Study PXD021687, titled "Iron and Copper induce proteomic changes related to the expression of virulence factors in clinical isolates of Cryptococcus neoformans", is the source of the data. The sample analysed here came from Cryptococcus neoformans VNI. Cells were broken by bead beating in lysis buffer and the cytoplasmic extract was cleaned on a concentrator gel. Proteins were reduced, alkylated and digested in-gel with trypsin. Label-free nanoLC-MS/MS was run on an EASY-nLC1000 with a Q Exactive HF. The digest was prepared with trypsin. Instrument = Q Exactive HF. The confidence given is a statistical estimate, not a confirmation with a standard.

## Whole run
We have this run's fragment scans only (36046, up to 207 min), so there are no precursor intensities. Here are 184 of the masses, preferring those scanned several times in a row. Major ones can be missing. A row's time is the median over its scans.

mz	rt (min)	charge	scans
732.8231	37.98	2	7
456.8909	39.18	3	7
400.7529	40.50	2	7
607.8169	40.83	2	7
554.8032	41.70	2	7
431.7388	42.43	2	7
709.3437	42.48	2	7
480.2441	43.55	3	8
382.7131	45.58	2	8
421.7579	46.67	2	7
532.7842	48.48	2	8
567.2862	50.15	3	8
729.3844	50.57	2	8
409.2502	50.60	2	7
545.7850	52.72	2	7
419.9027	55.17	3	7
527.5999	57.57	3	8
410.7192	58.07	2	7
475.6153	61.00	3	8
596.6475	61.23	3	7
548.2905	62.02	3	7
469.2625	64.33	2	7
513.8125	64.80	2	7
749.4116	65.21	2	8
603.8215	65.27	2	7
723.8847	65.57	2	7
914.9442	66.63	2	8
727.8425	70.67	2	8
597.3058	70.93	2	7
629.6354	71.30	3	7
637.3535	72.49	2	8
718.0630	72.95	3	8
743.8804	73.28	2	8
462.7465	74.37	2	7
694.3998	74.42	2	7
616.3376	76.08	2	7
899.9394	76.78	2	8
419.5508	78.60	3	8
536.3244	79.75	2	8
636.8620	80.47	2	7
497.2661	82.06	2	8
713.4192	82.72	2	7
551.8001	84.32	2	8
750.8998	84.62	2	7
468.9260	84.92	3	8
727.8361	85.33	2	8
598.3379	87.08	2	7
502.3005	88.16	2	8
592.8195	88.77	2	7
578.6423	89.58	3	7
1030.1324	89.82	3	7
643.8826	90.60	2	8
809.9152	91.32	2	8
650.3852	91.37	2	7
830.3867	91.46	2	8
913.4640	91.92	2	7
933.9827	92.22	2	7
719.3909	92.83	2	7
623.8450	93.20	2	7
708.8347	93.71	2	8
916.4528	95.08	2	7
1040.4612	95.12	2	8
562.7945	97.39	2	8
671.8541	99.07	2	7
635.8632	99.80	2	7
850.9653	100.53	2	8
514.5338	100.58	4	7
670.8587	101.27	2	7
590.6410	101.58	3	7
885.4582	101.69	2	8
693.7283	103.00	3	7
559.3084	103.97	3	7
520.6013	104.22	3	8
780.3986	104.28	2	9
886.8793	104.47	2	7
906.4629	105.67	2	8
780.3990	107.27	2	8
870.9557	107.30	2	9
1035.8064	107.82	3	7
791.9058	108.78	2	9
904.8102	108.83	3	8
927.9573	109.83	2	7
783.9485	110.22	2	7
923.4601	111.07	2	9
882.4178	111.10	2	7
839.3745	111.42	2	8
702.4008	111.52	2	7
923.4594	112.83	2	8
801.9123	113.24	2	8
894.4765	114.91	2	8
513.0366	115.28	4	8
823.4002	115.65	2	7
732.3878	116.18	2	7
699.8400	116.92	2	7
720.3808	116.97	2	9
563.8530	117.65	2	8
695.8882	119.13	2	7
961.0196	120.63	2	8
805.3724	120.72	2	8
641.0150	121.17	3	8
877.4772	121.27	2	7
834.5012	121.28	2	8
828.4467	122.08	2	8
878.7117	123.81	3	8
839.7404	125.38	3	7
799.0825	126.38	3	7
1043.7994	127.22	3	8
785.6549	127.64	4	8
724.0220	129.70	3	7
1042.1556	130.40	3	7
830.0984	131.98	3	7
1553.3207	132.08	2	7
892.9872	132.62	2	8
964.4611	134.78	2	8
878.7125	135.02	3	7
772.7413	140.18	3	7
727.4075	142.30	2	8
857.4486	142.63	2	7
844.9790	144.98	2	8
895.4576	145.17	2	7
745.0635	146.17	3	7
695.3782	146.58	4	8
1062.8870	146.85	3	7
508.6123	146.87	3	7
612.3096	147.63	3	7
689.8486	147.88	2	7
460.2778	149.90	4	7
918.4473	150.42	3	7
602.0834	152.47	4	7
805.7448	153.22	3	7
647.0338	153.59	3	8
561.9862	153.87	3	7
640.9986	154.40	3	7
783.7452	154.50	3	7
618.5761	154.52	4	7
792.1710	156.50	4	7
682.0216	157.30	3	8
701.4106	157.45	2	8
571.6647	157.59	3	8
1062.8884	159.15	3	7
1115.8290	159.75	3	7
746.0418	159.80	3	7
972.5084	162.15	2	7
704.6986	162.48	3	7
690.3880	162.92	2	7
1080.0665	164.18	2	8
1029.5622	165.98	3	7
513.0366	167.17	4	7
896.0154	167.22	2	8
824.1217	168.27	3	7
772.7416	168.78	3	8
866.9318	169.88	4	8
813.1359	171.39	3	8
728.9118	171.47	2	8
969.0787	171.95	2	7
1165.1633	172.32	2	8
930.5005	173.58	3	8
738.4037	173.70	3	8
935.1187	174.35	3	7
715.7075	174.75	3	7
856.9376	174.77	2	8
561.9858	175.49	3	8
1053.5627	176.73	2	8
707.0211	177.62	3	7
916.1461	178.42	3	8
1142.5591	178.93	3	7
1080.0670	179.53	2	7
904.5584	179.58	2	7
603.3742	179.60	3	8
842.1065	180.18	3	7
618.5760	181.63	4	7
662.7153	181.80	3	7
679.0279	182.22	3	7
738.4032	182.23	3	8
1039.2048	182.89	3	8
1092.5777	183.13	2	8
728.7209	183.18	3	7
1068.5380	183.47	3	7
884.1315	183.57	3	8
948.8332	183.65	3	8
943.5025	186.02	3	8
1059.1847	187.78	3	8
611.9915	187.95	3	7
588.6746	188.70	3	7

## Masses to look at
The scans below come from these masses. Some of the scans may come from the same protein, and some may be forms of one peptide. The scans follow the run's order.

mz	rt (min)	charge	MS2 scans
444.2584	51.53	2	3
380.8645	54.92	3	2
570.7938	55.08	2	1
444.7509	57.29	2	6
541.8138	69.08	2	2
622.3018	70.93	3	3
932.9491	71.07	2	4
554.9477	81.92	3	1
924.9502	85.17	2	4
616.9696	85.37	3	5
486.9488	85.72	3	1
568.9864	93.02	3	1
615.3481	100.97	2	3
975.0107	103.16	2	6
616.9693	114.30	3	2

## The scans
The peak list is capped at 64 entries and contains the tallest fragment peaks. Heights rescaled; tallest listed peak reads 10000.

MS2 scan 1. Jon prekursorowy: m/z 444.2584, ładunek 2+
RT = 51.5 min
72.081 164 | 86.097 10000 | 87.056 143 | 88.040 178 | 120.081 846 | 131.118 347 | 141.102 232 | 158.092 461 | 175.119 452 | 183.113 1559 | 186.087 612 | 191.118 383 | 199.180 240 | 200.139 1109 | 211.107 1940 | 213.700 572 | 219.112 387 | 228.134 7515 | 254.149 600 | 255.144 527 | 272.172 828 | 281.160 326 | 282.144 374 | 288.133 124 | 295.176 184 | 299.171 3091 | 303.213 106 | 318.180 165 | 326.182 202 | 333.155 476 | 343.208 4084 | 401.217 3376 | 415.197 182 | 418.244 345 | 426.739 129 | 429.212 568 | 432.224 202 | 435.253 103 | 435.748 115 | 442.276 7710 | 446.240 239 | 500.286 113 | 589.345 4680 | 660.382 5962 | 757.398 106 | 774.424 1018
Candidate sequences: {"LNAFVAPR": "very high, 99%"}
Protein: S-methyl-5'-thioadenosine phosphorylase (CNAG_00165, J9VDD8)
Assignments: 72.081: imm V, 86.097: imm L/I, 87.056: imm N, 120.081: imm F, 158.092: y1-NH3, 175.119: y1, 186.087: internal NA, 191.118: internal AF-CO, 200.139: a2, 211.107: b2-NH3, 219.112: internal AF, 228.134: b2, 255.144: y2-NH3, 272.172: y2, 281.160: b3-H2O, 282.144: b3-NH3, 295.176: y5 2+, 299.171: b3, 318.180: internal AFV, 326.182: y3-NH3, 333.155: internal NAF, 343.208: y3, 418.244: a4, 429.212: b4-NH3, 432.224: internal NAFV, 435.253: parent-H2O 2+, 435.748: parent-NH3 2+, 442.276: y4, 446.240: b4, 589.345: y5, 660.382: y6, 757.398: y7-NH3, 774.424: y7

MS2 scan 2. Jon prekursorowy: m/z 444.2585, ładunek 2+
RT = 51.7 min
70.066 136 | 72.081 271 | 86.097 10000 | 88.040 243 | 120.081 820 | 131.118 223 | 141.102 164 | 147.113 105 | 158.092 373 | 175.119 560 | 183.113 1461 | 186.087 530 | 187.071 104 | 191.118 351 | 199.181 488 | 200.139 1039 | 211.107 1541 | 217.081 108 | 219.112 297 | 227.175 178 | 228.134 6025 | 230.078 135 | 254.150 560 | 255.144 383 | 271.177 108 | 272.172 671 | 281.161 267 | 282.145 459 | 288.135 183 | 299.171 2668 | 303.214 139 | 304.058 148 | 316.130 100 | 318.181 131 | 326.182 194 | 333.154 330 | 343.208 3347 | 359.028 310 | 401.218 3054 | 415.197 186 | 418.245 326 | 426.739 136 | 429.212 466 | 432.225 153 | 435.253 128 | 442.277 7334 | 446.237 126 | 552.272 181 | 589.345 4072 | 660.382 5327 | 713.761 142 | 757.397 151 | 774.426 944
Same precursor as scan 1 and at about the same time. The peaks in common include that scan's b4, y1, y2, y3, y4, y5, y6 and y7.
Candidate sequences: {"LNAFVAPR": "very high, 99%"}
Protein: S-methyl-5'-thioadenosine phosphorylase (CNAG_00165, J9VDD8)
Assignments: 70.066: imm P, 72.081: imm V, 86.097: imm L/I, 120.081: imm F, 158.092: y1-NH3, 175.119: y1, 186.087: internal NA, 191.118: internal AF-CO, 200.139: a2, 211.107: b2-NH3, 219.112: internal AF, 228.134: b2, 255.144: y2-NH3, 271.177: a3, 272.172: y2, 281.161: b3-H2O, 282.145: b3-NH3, 299.171: b3, 318.181: internal AFV, 326.182: y3-NH3, 333.154: internal NAF, 343.208: y3, 418.245: a4, 429.212: b4-NH3, 432.225: internal NAFV, 435.253: parent-H2O 2+, 442.277: y4, 446.237: b4, 589.345: y5, 660.382: y6, 757.397: y7-NH3, 774.426: y7

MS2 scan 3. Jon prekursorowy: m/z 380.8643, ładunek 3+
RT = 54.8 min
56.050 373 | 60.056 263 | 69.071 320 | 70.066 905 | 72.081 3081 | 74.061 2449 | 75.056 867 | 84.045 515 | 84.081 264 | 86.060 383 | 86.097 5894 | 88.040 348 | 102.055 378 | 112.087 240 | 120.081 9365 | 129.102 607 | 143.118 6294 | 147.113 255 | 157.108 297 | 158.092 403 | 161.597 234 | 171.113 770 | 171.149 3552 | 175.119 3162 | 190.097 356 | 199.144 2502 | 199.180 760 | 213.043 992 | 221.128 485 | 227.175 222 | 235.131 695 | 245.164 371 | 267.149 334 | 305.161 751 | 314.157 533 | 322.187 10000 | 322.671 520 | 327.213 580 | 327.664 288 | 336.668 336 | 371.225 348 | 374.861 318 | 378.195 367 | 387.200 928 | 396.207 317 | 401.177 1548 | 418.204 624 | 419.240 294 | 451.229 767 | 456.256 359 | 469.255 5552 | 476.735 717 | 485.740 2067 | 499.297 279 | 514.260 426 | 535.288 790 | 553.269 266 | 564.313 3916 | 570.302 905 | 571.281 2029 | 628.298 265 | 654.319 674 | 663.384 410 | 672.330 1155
Candidate sequences: {"GIREDTFFR": "very high, 99%"}
Protein: S-methyl-5'-thioadenosine phosphorylase (CNAG_00165, J9VDD8)
Assignments: 74.061: imm T, 84.045: imm E-H2O, 86.097: imm L/I, 88.040: imm D, 102.055: imm E, 112.087: imm R-NH3, 120.081: imm F, 143.118: a2, 157.108: y1-H2O, 158.092: y1-NH3, 161.597: y2 2+, 171.113: b2, 175.119: y1, 235.131: y3 2+, 305.161: y2-NH3, 322.187: y2, 327.213: b3, 327.664: b6-H2O 2+, 336.668: b6 2+, 374.861: parent-H2O 3+, 401.177: internal RED, 456.256: b4, 469.255: y3, 476.735: y7-H2O 2+, 485.740: y7 2+, 514.260: internal IRED, 553.269: b5-H2O, 570.302: y4, 571.281: b5, 654.319: b6-H2O, 672.330: b6

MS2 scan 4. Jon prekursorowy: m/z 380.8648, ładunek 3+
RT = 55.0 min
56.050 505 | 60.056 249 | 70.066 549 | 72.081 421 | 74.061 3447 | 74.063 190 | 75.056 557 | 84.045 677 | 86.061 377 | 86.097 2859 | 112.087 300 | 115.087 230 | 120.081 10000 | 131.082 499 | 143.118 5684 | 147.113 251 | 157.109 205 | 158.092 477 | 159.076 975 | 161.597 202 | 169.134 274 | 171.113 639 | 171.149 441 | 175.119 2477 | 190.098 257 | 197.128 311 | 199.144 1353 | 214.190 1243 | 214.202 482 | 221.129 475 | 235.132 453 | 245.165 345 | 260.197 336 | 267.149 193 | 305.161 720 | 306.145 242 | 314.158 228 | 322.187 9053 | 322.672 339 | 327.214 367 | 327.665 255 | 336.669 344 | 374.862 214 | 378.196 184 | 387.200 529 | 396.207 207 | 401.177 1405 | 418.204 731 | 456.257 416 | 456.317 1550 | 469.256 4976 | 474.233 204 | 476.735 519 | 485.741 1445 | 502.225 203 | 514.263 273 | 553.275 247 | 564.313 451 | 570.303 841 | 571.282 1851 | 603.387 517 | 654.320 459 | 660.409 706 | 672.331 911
Same precursor as scan 3 and at about the same time. Recurring here: scan 3's b6 2+, y1, y2, y2 2+, y3, y3 2+, y4 and y7 2+.
Candidate sequences: {"GIREDTFFR": "very high, 99%"}
Protein: S-methyl-5'-thioadenosine phosphorylase (CNAG_00165, J9VDD8)
Assignments: 74.061: imm T, 84.045: imm E-H2O, 86.097: imm L/I, 112.087: imm R-NH3, 120.081: imm F, 143.118: a2, 157.109: y1-H2O, 158.092: y1-NH3, 161.597: y2 2+, 171.113: b2, 175.119: y1, 235.132: y3 2+, 305.161: y2-NH3, 322.187: y2, 327.214: b3, 327.665: b6-H2O 2+, 336.669: b6 2+, 374.862: parent-H2O 3+, 401.177: internal RED, 456.257: b4, 469.256: y3, 476.735: y7-H2O 2+, 485.741: y7 2+, 502.225: internal REDT, 514.263: internal IRED, 553.275: b5-H2O, 570.303: y4, 571.282: b5, 654.320: b6-H2O, 672.331: b6
Likely co-fragmented peptide: TGFPVIK (2+, m/z 381.23): 147.113: y1, 159.076: b2, 260.197: y2, 306.145: b3, 456.317: y4, 603.387: y5, 660.409: y6

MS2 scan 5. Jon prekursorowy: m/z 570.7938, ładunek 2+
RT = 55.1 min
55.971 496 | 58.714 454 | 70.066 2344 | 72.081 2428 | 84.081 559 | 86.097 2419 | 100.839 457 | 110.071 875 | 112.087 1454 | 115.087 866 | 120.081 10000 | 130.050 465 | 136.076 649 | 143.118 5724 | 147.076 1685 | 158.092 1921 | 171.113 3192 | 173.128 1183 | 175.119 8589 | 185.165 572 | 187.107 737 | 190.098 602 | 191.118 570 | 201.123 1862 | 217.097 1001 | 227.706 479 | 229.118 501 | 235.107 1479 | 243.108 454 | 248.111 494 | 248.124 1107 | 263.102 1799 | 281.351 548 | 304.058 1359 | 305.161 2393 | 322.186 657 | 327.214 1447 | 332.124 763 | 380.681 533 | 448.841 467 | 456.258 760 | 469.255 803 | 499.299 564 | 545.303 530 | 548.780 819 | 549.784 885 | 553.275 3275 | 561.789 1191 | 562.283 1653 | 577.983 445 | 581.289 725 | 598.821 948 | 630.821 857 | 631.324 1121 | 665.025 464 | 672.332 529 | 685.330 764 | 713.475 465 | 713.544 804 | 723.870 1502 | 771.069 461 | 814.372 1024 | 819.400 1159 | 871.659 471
The same neutral mass as scan 4, at another charge and at about the same time. The peaks in common include scan 4's b2, b3, b4, b6, y1, y2 and y3.
Candidate sequences: {"GIREDTFFR": "very high, 99%"}
Protein: S-methyl-5'-thioadenosine phosphorylase (CNAG_00165, J9VDD8)
Assignments: 86.097: imm L/I, 112.087: imm R-NH3, 120.081: imm F, 143.118: a2, 158.092: y1-NH3, 171.113: b2, 175.119: y1, 305.161: y2-NH3, 322.186: y2, 327.214: b3, 456.258: b4, 469.255: y3, 553.275: b5-H2O, 561.789: parent-H2O 2+, 562.283: parent-NH3 2+, 672.332: b6, 685.330: y5, 814.372: y6, 819.400: b7

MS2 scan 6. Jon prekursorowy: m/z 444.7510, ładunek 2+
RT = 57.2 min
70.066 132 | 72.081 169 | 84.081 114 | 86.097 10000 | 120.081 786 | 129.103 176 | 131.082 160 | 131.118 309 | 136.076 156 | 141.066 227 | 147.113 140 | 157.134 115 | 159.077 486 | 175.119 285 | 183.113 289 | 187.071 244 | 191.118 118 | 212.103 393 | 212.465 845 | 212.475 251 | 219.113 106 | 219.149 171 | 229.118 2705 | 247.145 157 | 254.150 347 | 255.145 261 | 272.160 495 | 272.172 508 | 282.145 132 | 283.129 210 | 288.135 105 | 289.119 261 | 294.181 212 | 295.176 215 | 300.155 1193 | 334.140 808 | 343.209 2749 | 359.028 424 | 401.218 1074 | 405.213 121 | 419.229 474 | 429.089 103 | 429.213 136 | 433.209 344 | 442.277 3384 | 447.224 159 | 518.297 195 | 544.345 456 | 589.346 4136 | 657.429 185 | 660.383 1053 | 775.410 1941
Compared with scan 2, the neutral mass is about 0.98 Da heavier. Recurring here: scan 2's y1, y2, y3, y4, y5 and y6. Moved by the same mass: scan 2's b2 to 229.118, b3 to 300.155, b4 to 447.224, y7 to 775.410.
Candidate sequences: {"LN(+0.98)AFVAPR": "very high, 99%"}
Protein: S-methyl-5'-thioadenosine phosphorylase (CNAG_00165, J9VDD8)
Assignments: 70.066: imm P, 72.081: imm V, 86.097: imm L/I, 120.081: imm F, 159.077: internal N(+0.98)A-CO, 175.119: y1, 187.071: internal N(+0.98)A, 191.118: internal AF-CO, 219.113: internal AF, 219.149: internal FV-CO, 229.118: b2, 247.145: internal FV, 255.145: y2-NH3, 272.160: a3, 272.172: y2, 282.145: b3-H2O, 283.129: b3-NH3, 295.176: y5 2+, 300.155: b3, 334.140: internal N(+0.98)AF, 343.209: y3, 419.229: a4, 429.213: b4-H2O, 433.209: internal N(+0.98)AFV, 442.277: y4, 447.224: b4, 589.346: y5, 660.383: y6, 775.410: y7

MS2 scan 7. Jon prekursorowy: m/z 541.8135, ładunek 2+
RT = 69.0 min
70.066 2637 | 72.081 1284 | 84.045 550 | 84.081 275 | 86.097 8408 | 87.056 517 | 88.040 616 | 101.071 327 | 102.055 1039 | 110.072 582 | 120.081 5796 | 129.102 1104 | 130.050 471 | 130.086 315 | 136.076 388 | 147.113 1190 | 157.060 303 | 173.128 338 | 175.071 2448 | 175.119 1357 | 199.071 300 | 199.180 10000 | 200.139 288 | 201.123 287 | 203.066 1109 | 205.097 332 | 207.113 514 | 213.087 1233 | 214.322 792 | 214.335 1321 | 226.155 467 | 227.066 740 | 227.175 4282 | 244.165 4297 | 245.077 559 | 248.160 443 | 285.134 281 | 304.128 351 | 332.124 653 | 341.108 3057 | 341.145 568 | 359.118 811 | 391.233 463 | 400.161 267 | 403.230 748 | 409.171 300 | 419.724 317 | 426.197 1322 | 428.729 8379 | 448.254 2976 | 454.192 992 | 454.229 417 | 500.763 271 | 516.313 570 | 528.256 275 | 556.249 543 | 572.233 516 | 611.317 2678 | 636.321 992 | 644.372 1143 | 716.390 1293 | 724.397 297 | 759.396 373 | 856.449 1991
Candidate sequences: {"IIPDQIIDR": "very high, 99%"}
Protein: S-methyl-5'-thioadenosine phosphorylase (CNAG_00165, J9VDD8)
Assignments: 70.066: imm P, 84.045: imm Q-NH3, 86.097: imm L/I, 88.040: imm D, 101.071: imm Q, 175.119: y1, 199.180: a2, 213.087: internal PD, 227.175: b2, 341.145: internal PDQ, 403.230: y3, 419.724: y7-H2O 2+, 428.729: y7 2+, 454.229: internal IPDQ, 516.313: y4, 644.372: y5, 759.396: y6, 856.449: y7

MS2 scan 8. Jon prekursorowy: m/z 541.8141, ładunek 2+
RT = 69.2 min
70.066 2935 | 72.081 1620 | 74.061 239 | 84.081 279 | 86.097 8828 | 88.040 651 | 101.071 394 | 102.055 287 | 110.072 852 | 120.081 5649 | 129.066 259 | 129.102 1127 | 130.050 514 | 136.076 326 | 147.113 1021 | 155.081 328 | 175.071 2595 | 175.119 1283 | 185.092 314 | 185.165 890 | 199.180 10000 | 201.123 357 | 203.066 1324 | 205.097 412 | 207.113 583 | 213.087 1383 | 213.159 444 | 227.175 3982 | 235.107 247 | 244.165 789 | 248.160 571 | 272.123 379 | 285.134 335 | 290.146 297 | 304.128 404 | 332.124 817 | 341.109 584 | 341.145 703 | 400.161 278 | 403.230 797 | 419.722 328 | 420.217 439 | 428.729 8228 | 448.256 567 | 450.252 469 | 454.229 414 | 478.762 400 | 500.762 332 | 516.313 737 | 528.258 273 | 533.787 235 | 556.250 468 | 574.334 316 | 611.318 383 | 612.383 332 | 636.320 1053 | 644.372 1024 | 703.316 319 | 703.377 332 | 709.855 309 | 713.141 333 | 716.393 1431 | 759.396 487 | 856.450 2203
The same precursor as scan 7 and at about the same time. Shared peaks include scan 7's b2, y1, y3, y4, y5, y6, y7 and y7 2+.
Candidate sequences: {"IIPDQIIDR": "very high, 99%"}
Protein: S-methyl-5'-thioadenosine phosphorylase (CNAG_00165, J9VDD8)
Assignments: 70.066: imm P, 86.097: imm L/I, 88.040: imm D, 101.071: imm Q, 175.119: y1, 185.092: internal PD-CO, 199.180: a2, 213.087: internal PD, 227.175: b2, 290.146: y2, 341.145: internal PDQ, 403.230: y3, 419.722: y7-H2O 2+, 420.217: y7-NH3 2+, 428.729: y7 2+, 454.229: internal IPDQ, 516.313: y4, 644.372: y5, 759.396: y6, 856.450: y7

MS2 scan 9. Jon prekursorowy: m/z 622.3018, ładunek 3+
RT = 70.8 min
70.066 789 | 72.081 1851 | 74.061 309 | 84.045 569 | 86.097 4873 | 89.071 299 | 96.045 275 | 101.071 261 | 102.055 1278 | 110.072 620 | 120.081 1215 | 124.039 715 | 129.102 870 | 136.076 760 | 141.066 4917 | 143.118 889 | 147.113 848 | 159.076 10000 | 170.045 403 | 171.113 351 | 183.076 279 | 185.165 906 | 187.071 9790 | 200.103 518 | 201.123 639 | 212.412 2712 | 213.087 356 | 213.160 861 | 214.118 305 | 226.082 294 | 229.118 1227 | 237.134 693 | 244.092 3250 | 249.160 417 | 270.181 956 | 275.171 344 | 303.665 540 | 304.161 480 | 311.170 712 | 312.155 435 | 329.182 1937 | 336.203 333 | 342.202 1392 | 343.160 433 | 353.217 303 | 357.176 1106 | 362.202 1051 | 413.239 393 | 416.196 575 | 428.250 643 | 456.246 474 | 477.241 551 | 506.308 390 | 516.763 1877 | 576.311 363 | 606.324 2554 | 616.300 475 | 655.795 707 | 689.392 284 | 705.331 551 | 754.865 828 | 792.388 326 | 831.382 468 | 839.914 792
Candidate sequences: {"GEGLVVHSM(+15.99)FGEPFSQK": "very high, 99%"}
Protein: S-methyl-5'-thioadenosine phosphorylase (CNAG_00165, J9VDD8)
Assignments: 70.066: imm P, 72.081: imm V, 74.061: y1 2+, 84.045: imm E-H2O, 86.097: imm L/I, 101.071: imm Q, 102.055: imm E, 110.072: imm H, 120.081: imm F, 129.102: y1-H2O, 143.118: internal GL-CO, 147.113: y1, 159.076: a2, 171.113: internal GL, 185.165: internal LV-CO, 187.071: b2, 213.160: internal LV, 226.082: b3-H2O, 237.134: internal VH, 244.092: b3, 270.181: internal GLV, 275.171: y2, 303.665: y5 2+, 329.182: a4, 336.203: internal VVH, 357.176: b4, 362.202: y3, 428.250: a5, 456.246: b5, 606.324: y5, 616.300: parent-H2O 3+, 655.795: y11 2+, 705.331: y12 2+, 754.865: y13 2+, 792.388: y7, 839.914: y15 2+

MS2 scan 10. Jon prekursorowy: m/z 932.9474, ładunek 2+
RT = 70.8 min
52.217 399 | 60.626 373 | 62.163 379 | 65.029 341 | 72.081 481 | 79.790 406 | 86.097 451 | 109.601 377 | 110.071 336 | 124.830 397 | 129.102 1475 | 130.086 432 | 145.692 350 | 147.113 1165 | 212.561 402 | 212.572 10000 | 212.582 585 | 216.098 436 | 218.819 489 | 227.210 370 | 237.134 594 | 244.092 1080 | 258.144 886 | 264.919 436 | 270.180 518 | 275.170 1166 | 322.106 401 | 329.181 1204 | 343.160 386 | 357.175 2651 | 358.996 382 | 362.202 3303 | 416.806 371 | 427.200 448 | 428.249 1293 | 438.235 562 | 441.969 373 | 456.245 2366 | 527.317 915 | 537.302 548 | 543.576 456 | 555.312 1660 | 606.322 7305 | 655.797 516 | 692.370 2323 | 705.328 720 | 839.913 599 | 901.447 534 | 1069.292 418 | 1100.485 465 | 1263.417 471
Same neutral mass as scan 9, in a different charge state and at about the same time. Shared peaks include scan 9's b5, y1, y2, y3, y5, y11 2+, y12 2+ and y15 2+.
Candidate sequences: {"GEGLVVHSM(+15.99)FGEPFSQK": "very high, 99%"}
Protein: S-methyl-5'-thioadenosine phosphorylase (CNAG_00165, J9VDD8)
Assignments: 72.081: imm V, 86.097: imm L/I, 110.071: imm H, 129.102: y1-H2O, 130.086: y1-NH3, 147.113: y1, 216.098: a3, 237.134: internal VH, 244.092: b3, 258.144: y2-NH3, 270.180: internal GLV, 275.170: y2, 329.181: a4, 357.175: b4, 362.202: y3, 428.249: a5, 438.235: b5-H2O, 456.245: b5, 527.317: a6, 537.302: b6-H2O, 555.312: b6, 606.322: y5, 655.797: y11 2+, 692.370: b7, 705.328: y12 2+, 839.913: y15 2+

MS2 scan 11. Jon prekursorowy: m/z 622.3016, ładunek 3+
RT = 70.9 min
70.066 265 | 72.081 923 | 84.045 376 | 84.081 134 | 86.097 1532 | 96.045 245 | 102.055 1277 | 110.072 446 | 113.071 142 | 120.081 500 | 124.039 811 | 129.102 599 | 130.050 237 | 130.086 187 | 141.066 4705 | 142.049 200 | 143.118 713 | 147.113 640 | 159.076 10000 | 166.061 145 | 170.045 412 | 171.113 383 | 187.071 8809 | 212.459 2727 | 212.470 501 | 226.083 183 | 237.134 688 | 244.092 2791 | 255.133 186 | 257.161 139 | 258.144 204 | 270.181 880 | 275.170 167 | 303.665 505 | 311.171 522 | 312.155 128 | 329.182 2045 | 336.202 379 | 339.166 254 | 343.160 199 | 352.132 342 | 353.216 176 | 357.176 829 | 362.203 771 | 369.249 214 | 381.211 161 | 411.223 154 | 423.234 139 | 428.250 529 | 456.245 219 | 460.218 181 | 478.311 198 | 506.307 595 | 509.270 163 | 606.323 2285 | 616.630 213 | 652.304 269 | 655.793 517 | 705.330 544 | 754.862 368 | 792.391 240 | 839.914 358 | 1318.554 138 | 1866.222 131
The same precursor as scan 9 and at about the same time. Recurring here: that scan's y3, y5, y5 2+, y7, y11 2+, y12 2+, y13 2+ and y15 2+.
Candidate sequences: {"GEGLVVHSM(+15.99)FGEPFSQK": "very high, 99%"}
Protein: S-methyl-5'-thioadenosine phosphorylase (CNAG_00165, J9VDD8)
Assignments: 70.066: imm P, 72.081: imm V, 84.045: imm E-H2O, 84.081: imm K-NH3, 86.097: imm L/I, 102.055: imm E, 110.072: imm H, 120.081: imm F, 129.102: y1-H2O, 130.086: y1-NH3, 143.118: internal GL-CO, 147.113: y1, 159.076: a2, 171.113: internal GL, 187.071: b2, 226.083: b3-H2O, 237.134: internal VH, 244.092: b3, 257.161: y2-H2O, 258.144: y2-NH3, 270.181: internal GLV, 275.170: y2, 303.665: y5 2+, 329.182: a4, 336.202: internal VVH, 339.166: b4-H2O, 352.132: internal M(+15.99)FG, 357.176: b4, 362.203: y3, 369.249: internal GLVV, 423.234: internal VVHS, 428.250: a5, 456.245: b5, 460.218: internal PFSQ, 509.270: y4, 606.323: y5, 616.630: parent-NH3 3+, 655.793: y11 2+, 705.330: y12 2+, 754.862: y13 2+, 792.391: y7, 839.914: y15 2+

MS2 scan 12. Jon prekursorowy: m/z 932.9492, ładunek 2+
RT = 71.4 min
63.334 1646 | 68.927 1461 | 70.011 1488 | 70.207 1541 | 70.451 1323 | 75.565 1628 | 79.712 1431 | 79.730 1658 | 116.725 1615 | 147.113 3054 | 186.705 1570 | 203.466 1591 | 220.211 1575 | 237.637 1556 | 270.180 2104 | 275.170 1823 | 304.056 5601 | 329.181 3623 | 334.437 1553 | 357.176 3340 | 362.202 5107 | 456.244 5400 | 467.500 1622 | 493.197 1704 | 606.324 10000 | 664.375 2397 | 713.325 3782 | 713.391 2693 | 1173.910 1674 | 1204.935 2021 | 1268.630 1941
The same neutral mass as scan 9, at another charge. Recurring here: that scan's b4, b5, y1, y2, y3 and y5.
Candidate sequences: {"GEGLVVHSM(+15.99)FGEPFSQK": "high, 90%"}
Protein: S-methyl-5'-thioadenosine phosphorylase (CNAG_00165, J9VDD8)
Assignments: 147.113: y1, 270.180: internal GLV, 275.170: y2, 329.181: a4, 357.176: b4, 362.202: y3, 456.244: b5, 606.324: y5

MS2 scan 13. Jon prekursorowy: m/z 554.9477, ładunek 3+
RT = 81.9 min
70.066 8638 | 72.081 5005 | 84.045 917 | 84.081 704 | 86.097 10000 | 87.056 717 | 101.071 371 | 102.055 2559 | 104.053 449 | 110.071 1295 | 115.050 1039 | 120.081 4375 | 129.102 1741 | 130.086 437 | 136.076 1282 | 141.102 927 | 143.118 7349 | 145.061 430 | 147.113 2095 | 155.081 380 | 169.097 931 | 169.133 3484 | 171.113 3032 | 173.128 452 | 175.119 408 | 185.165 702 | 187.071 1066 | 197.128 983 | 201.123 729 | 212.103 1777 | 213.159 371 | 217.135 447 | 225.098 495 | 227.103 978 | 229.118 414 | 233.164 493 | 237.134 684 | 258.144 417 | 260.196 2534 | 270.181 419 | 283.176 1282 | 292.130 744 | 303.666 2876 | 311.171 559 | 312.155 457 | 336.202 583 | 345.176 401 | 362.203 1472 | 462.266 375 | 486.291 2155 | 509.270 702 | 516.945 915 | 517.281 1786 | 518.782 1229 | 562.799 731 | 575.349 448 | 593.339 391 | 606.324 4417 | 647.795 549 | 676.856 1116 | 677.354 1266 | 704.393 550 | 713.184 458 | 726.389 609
Compared with scan 10, the neutral mass is about 202.06 Da lighter. Shared peaks include scan 10's y1, y3 and y5.
Candidate sequences: {"GLVVHSMFGEPFSQK": "very high, 99%"}
Protein: S-methyl-5'-thioadenosine phosphorylase (CNAG_00165, J9VDD8)
Assignments: 70.066: imm P, 72.081: imm V, 84.045: imm E-H2O, 84.081: imm K-NH3, 86.097: imm L/I, 101.071: imm Q, 102.055: imm E, 104.053: imm M, 110.071: imm H, 120.081: imm F, 129.102: y1-H2O, 130.086: y1-NH3, 143.118: a2, 147.113: y1, 171.113: b2, 185.165: internal LV-CO, 187.071: internal GE, 213.159: internal LV, 225.098: internal HS, 227.103: internal EP, 237.134: internal VH, 258.144: y2-NH3, 270.181: b3, 303.666: y5 2+, 336.202: internal VVH, 345.176: y3-NH3, 362.203: y3, 509.270: y4, 593.339: b6, 606.324: y5, 647.795: y11 2+

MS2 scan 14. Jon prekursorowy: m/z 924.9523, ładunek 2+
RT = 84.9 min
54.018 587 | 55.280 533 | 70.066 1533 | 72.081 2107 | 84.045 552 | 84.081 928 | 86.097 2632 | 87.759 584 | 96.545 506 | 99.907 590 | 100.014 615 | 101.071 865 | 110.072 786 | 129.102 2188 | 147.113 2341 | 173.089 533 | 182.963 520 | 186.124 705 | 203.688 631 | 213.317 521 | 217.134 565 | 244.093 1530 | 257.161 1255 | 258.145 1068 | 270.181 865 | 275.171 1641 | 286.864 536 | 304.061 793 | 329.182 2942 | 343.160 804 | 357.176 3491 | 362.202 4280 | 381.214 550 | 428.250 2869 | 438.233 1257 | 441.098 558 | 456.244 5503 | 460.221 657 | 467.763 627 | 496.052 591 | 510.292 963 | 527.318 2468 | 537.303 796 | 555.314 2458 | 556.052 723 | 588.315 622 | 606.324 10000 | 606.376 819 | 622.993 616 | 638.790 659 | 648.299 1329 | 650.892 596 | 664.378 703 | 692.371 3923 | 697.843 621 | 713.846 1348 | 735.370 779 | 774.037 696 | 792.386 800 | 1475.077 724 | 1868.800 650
Relative to scan 10, this peptide measures about 15.99 Da lighter. The peaks in common include that scan's b4, b5, b6, b7, y1, y2, y3 and y5.
Candidate sequences: {"GEGLVVHSMFGEPFSQK": "very high, 99%"}
Protein: S-methyl-5'-thioadenosine phosphorylase (CNAG_00165, J9VDD8)
Assignments: 70.066: imm P, 72.081: imm V, 84.045: imm E-H2O, 84.081: imm K-NH3, 86.097: imm L/I, 101.071: imm Q, 110.072: imm H, 129.102: y1-H2O, 147.113: y1, 244.093: b3, 257.161: y2-H2O, 258.145: y2-NH3, 270.181: internal GLV, 275.171: y2, 329.182: a4, 357.176: b4, 362.202: y3, 428.250: a5, 438.233: b5-H2O, 456.244: b5, 460.221: internal PFSQ, 527.318: a6, 537.303: b6-H2O, 555.314: b6, 588.315: y5-H2O, 606.324: y5, 638.790: y11-H2O 2+, 664.378: a7, 692.371: b7, 735.370: y6, 792.386: y7

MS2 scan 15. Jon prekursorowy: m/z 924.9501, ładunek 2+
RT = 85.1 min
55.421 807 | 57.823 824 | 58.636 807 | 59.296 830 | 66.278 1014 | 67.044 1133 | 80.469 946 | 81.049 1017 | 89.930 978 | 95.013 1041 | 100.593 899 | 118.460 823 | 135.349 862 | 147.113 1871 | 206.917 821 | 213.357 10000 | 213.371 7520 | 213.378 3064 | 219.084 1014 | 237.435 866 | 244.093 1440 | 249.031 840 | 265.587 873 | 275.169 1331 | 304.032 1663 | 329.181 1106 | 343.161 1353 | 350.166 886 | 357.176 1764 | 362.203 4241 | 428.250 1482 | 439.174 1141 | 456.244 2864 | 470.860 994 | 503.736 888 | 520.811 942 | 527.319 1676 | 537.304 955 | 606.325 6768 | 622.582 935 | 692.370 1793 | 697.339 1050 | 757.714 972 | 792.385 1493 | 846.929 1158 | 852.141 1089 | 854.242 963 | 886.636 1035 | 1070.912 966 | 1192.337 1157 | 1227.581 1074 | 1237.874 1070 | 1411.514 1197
Same precursor as scan 14 and at about the same time. The peaks in common include that scan's b4, b5, b7, y1, y2, y3, y5 and y7.
Candidate sequences: {"GEGLVVHSMFGEPFSQK": "very high, 99%"}
Protein: S-methyl-5'-thioadenosine phosphorylase (CNAG_00165, J9VDD8)
Assignments: 147.113: y1, 244.093: b3, 275.169: y2, 329.181: a4, 357.176: b4, 362.203: y3, 428.250: a5, 456.244: b5, 537.304: b6-H2O, 606.325: y5, 692.370: b7, 697.339: y12 2+, 792.385: y7

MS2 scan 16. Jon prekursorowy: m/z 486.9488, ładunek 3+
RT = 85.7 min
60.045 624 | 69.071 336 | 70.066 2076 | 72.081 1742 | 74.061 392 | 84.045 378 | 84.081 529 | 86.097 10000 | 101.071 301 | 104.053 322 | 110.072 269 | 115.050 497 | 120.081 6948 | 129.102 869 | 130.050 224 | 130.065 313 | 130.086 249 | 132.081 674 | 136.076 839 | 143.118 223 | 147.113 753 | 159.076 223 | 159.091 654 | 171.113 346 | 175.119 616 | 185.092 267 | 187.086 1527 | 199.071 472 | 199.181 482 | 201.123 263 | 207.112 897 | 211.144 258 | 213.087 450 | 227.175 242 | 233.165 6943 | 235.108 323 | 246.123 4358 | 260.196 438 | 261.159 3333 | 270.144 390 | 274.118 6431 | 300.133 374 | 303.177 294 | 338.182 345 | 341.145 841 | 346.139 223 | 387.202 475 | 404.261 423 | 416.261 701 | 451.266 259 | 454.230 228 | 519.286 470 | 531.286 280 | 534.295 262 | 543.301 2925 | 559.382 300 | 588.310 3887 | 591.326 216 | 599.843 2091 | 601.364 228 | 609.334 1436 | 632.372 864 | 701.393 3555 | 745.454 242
Candidate sequences: {"FIIPDQIIDRTK": "very high, 99%"}
Protein: S-methyl-5'-thioadenosine phosphorylase (CNAG_00165, J9VDD8)
Assignments: 70.066: imm P, 74.061: y1 2+, 84.045: imm Q-NH3, 84.081: imm K-NH3, 86.097: imm L/I, 101.071: imm Q, 120.081: imm F, 129.102: y1-H2O, 130.086: y1-NH3, 147.113: y1, 185.092: internal PD-CO, 199.181: internal II-CO, 211.144: internal IP, 213.087: internal PD, 227.175: internal II, 233.165: a2, 261.159: b2, 341.145: internal PDQ, 404.261: y3, 454.230: internal IPDQ, 519.286: y4, 534.295: y9-H2O 2+, 543.301: y9 2+, 591.326: y10-NH3 2+, 599.843: y10 2+, 632.372: y5, 745.454: y6

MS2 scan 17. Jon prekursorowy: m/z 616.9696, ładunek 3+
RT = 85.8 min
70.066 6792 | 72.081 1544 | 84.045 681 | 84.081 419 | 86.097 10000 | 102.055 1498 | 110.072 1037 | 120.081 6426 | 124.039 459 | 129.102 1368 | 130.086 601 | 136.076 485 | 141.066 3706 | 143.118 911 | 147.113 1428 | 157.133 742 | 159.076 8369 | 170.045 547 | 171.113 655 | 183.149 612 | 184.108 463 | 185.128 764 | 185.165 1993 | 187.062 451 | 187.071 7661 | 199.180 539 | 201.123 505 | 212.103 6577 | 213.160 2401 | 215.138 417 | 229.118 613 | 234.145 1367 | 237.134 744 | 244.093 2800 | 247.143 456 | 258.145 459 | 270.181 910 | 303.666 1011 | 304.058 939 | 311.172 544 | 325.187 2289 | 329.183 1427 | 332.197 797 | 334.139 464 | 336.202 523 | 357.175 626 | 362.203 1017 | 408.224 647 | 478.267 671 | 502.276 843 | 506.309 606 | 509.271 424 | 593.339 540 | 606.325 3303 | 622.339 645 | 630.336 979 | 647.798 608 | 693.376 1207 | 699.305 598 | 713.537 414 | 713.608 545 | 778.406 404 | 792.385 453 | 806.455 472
Same neutral mass as scan 15, in a different charge state. The peaks in common include scan 15's b3, b4, y1, y3, y5 and y7.
Candidate sequences: {"GEGLVVHSMFGEPFSQK": "very high, 99%"}
Protein: S-methyl-5'-thioadenosine phosphorylase (CNAG_00165, J9VDD8)
Assignments: 70.066: imm P, 72.081: imm V, 84.045: imm E-H2O, 84.081: imm K-NH3, 86.097: imm L/I, 102.055: imm E, 110.072: imm H, 120.081: imm F, 129.102: y1-H2O, 130.086: y1-NH3, 143.118: internal GL-CO, 147.113: y1, 159.076: a2, 171.113: internal GL, 185.165: internal LV-CO, 187.071: b2, 213.160: internal LV, 237.134: internal VH, 244.093: b3, 258.145: y2-NH3, 270.181: internal GLV, 303.666: y5 2+, 329.183: a4, 334.139: internal FGE, 336.202: internal VVH, 357.175: b4, 362.203: y3, 509.271: y4, 606.325: y5, 647.798: y11 2+, 792.385: y7

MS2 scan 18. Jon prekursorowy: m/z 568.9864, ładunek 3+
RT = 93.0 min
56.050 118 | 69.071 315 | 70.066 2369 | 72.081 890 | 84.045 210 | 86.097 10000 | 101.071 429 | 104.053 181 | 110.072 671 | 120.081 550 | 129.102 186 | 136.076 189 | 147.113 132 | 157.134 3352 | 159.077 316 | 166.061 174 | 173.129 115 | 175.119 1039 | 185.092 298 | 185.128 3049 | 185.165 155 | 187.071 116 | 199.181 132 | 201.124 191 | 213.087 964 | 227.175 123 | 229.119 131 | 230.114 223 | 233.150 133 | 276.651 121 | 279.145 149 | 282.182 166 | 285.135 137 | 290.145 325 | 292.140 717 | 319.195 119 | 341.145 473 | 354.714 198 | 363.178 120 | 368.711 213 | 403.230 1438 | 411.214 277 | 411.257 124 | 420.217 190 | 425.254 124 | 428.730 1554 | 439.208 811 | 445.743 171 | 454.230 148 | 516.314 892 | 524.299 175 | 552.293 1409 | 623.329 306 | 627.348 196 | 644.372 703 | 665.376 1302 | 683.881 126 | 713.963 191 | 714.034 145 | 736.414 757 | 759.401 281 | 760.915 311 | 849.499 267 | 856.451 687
Compared with scan 8, this peptide measures about 622.32 Da heavier. The peaks in common include scan 8's y1, y2, y3, y4, y5, y6, y7 and y7 2+. Shifted by that mass: scan 8's b2 to 849.499 (b8 here).
Candidate sequences: {"IAPGHFIIPDQIIDR": "very high, 99%"}
Protein: S-methyl-5'-thioadenosine phosphorylase (CNAG_00165, J9VDD8)
Assignments: 70.066: imm P, 84.045: imm Q-NH3, 86.097: imm L/I, 101.071: imm Q, 110.072: imm H, 120.081: imm F, 157.134: a2, 175.119: y1, 185.092: internal PD-CO, 185.128: b2, 199.181: internal II-CO, 201.124: internal ID-CO, 213.087: internal PD, 227.175: internal II, 229.119: internal ID, 282.182: b3, 285.135: internal HF, 290.145: y2, 292.140: internal PGH, 341.145: internal PDQ, 363.178: internal APGH, 368.711: b7 2+, 403.230: y3, 420.217: y7-NH3 2+, 425.254: b8 2+, 428.730: y7 2+, 439.208: internal PGHF, 454.230: internal IPDQ, 516.314: y4, 552.293: internal PGHFI, 623.329: b6, 627.348: y5-NH3, 644.372: y5, 665.376: internal PGHFII, 683.881: y11 2+, 736.414: b7, 759.401: y6, 760.915: y13 2+, 849.499: b8, 856.451: y7

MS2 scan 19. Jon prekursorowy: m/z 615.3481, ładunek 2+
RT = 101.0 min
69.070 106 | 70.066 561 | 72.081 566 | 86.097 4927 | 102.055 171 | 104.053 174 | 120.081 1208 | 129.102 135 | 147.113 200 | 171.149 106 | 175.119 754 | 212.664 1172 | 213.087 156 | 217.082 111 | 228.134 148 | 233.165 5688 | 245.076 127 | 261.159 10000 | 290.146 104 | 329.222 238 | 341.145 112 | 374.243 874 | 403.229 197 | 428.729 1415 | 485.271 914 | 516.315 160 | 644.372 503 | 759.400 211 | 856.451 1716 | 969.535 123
Compared with scan 8, this peptide measures about 147.07 Da heavier. Recurring here: that scan's y1, y2, y3, y4, y5, y6, y7 and y7 2+. Shifted by that mass: scan 8's b2 to 374.243 (b3 here).
Candidate sequences: {"FIIPDQIIDR": "very high, 99%"}
Protein: S-methyl-5'-thioadenosine phosphorylase (CNAG_00165, J9VDD8)
Assignments: 70.066: imm P, 86.097: imm L/I, 120.081: imm F, 175.119: y1, 213.087: internal PD, 233.165: a2, 261.159: b2, 290.146: y2, 341.145: internal PDQ, 374.243: b3, 403.229: y3, 428.729: y7 2+, 485.271: y8 2+, 516.315: y4, 644.372: y5, 759.400: y6, 856.451: y7, 969.535: y8

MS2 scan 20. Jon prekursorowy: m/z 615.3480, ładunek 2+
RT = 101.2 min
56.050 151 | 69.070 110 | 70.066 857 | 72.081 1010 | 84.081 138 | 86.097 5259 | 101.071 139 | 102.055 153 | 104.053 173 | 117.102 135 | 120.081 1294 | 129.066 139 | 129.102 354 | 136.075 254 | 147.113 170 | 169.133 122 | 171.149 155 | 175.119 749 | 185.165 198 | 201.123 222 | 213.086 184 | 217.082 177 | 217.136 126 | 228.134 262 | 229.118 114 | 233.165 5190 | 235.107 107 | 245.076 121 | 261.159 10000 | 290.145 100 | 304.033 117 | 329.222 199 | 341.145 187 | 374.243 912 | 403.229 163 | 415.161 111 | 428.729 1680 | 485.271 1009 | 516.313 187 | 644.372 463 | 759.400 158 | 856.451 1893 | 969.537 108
The same precursor as scan 19 and at about the same time. The peaks in common include that scan's y3, y4, y5, y6, y7, y7 2+, y8 and y8 2+.
Candidate sequences: {"FIIPDQIIDR": "very high, 99%"}
Protein: S-methyl-5'-thioadenosine phosphorylase (CNAG_00165, J9VDD8)
Assignments: 70.066: imm P, 86.097: imm L/I, 101.071: imm Q, 120.081: imm F, 175.119: y1, 201.123: internal ID-CO, 213.086: internal PD, 229.118: internal ID, 233.165: a2, 261.159: b2, 290.145: y2, 341.145: internal PDQ, 374.243: b3, 403.229: y3, 428.729: y7 2+, 485.271: y8 2+, 516.313: y4, 644.372: y5, 759.400: y6, 856.451: y7, 969.537: y8

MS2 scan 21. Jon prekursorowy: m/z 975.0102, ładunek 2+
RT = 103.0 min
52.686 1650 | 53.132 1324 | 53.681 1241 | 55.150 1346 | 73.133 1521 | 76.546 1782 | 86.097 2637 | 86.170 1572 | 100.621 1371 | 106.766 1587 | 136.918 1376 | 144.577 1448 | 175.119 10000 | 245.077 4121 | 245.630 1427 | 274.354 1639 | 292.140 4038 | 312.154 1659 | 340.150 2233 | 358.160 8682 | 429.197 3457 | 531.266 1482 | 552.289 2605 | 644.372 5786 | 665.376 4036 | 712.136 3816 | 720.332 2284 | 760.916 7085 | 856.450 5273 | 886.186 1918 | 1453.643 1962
Against scan 18, the neutral mass is about 244.07 Da heavier. The peaks in common include that scan's y1, y5, y7 and y13 2+. Shifted by that mass: that scan's b2 to 429.197 (b4 here).
Candidate sequences: {"EDIAPGHFIIPDQIIDR": "high, 90%"}
Protein: S-methyl-5'-thioadenosine phosphorylase (CNAG_00165, J9VDD8)
Assignments: 86.097: imm L/I, 175.119: y1, 245.077: b2, 292.140: internal PGH, 340.150: b3-H2O, 358.160: b3, 429.197: b4, 552.289: internal PGHFI, 644.372: y5, 665.376: internal PGHFII, 720.332: b7, 760.916: y13 2+, 856.450: y7

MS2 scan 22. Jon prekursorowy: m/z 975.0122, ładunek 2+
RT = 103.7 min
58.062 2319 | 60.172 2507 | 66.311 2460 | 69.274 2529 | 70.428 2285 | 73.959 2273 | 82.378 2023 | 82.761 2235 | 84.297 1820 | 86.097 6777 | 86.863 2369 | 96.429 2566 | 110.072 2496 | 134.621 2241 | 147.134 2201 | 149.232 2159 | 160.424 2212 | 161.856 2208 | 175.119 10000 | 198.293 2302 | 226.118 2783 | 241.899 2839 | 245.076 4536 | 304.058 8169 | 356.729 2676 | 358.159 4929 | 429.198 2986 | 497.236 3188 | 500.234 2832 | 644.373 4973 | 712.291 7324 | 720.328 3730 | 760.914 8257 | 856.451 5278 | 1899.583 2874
The same precursor as scan 21. Recurring here: that scan's b2, b3, b4, b7, y1, y5, y7 and y13 2+.
Candidate sequences: {"EDIAPGHFIIPDQIIDR": "high, 90%"}
Protein: S-methyl-5'-thioadenosine phosphorylase (CNAG_00165, J9VDD8)
Assignments: 86.097: imm L/I, 110.072: imm H, 175.119: y1, 226.118: internal APG, 245.076: b2, 358.159: b3, 429.198: b4, 644.373: y5, 720.328: b7, 760.914: y13 2+, 856.451: y7

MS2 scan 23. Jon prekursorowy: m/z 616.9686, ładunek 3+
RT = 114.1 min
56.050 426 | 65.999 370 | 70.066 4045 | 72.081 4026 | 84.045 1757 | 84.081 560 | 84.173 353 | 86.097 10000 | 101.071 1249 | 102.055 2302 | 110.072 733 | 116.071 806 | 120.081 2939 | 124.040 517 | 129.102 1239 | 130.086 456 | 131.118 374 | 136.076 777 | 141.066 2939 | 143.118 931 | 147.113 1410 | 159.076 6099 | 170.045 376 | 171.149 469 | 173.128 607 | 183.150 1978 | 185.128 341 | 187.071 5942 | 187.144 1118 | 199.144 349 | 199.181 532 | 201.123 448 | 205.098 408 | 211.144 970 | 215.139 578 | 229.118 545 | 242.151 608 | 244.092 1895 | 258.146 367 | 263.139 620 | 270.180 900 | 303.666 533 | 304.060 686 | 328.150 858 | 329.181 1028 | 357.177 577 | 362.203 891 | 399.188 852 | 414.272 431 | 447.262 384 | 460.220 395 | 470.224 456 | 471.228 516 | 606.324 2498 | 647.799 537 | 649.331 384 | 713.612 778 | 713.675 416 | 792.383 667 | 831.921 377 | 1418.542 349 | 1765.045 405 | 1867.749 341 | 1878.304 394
Same neutral mass as scan 15, in a different charge state, but 29 min later. Shared peaks include scan 15's b3, b4, y1, y3, y5 and y7.
Candidate sequences: {"GEGLVVHSMFGEPFSQK": "very high, 99%"}
Protein: S-methyl-5'-thioadenosine phosphorylase (CNAG_00165, J9VDD8)
Assignments: 70.066: imm P, 72.081: imm V, 84.045: imm E-H2O, 84.081: imm K-NH3, 86.097: imm L/I, 101.071: imm Q, 102.055: imm E, 110.072: imm H, 120.081: imm F, 129.102: y1-H2O, 130.086: y1-NH3, 147.113: y1, 159.076: a2, 171.149: internal VV-CO, 187.071: b2, 199.144: internal VV, 205.098: internal FG, 244.092: b3, 258.146: y2-NH3, 270.180: internal GLV, 303.666: y5 2+, 329.181: a4, 357.177: b4, 362.203: y3, 460.220: internal PFSQ, 606.324: y5, 647.799: y11 2+, 792.383: y7, 831.921: y15 2+

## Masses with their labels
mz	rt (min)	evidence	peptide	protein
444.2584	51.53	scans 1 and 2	LNAFVAPR	S-methyl-5'-thioadenosine phosphorylase (J9VDD8)
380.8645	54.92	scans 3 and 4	GIREDTFFR	S-methyl-5'-thioadenosine phosphorylase (J9VDD8)
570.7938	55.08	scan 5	GIREDTFFR	S-methyl-5'-thioadenosine phosphorylase (J9VDD8)
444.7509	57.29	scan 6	LN(+0.98)AFVAPR	S-methyl-5'-thioadenosine phosphorylase (J9VDD8)
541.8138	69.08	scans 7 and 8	IIPDQIIDR	S-methyl-5'-thioadenosine phosphorylase (J9VDD8)
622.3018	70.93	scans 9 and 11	GEGLVVHSM(+15.99)FGEPFSQK	S-methyl-5'-thioadenosine phosphorylase (J9VDD8)
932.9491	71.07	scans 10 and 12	GEGLVVHSM(+15.99)FGEPFSQK	S-methyl-5'-thioadenosine phosphorylase (J9VDD8)
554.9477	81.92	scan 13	GLVVHSMFGEPFSQK	S-methyl-5'-thioadenosine phosphorylase (J9VDD8)
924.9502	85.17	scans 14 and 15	GEGLVVHSMFGEPFSQK	S-methyl-5'-thioadenosine phosphorylase (J9VDD8)
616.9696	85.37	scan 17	GEGLVVHSMFGEPFSQK	S-methyl-5'-thioadenosine phosphorylase (J9VDD8)
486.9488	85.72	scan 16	FIIPDQIIDRTK	S-methyl-5'-thioadenosine phosphorylase (J9VDD8)
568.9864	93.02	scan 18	IAPGHFIIPDQIIDR	S-methyl-5'-thioadenosine phosphorylase (J9VDD8)
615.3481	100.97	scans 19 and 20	FIIPDQIIDR	S-methyl-5'-thioadenosine phosphorylase (J9VDD8)
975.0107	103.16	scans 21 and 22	EDIAPGHFIIPDQIIDR	S-methyl-5'-thioadenosine phosphorylase (J9VDD8)
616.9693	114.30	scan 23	GEGLVVHSMFGEPFSQK	S-methyl-5'-thioadenosine phosphorylase (J9VDD8)

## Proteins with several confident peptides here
- Scans 1, 2, 3, 4, 5, 6, 7, 8, 9, 10, 11, 12, 13, 14, 15, 16, 17, 18, 19, 20, 21, 22 and 23: 9 peptides of S-methyl-5'-thioadenosine phosphorylase (CNAG_00165, J9VDD8). These scans cover residues 126-178 of its 331 residues.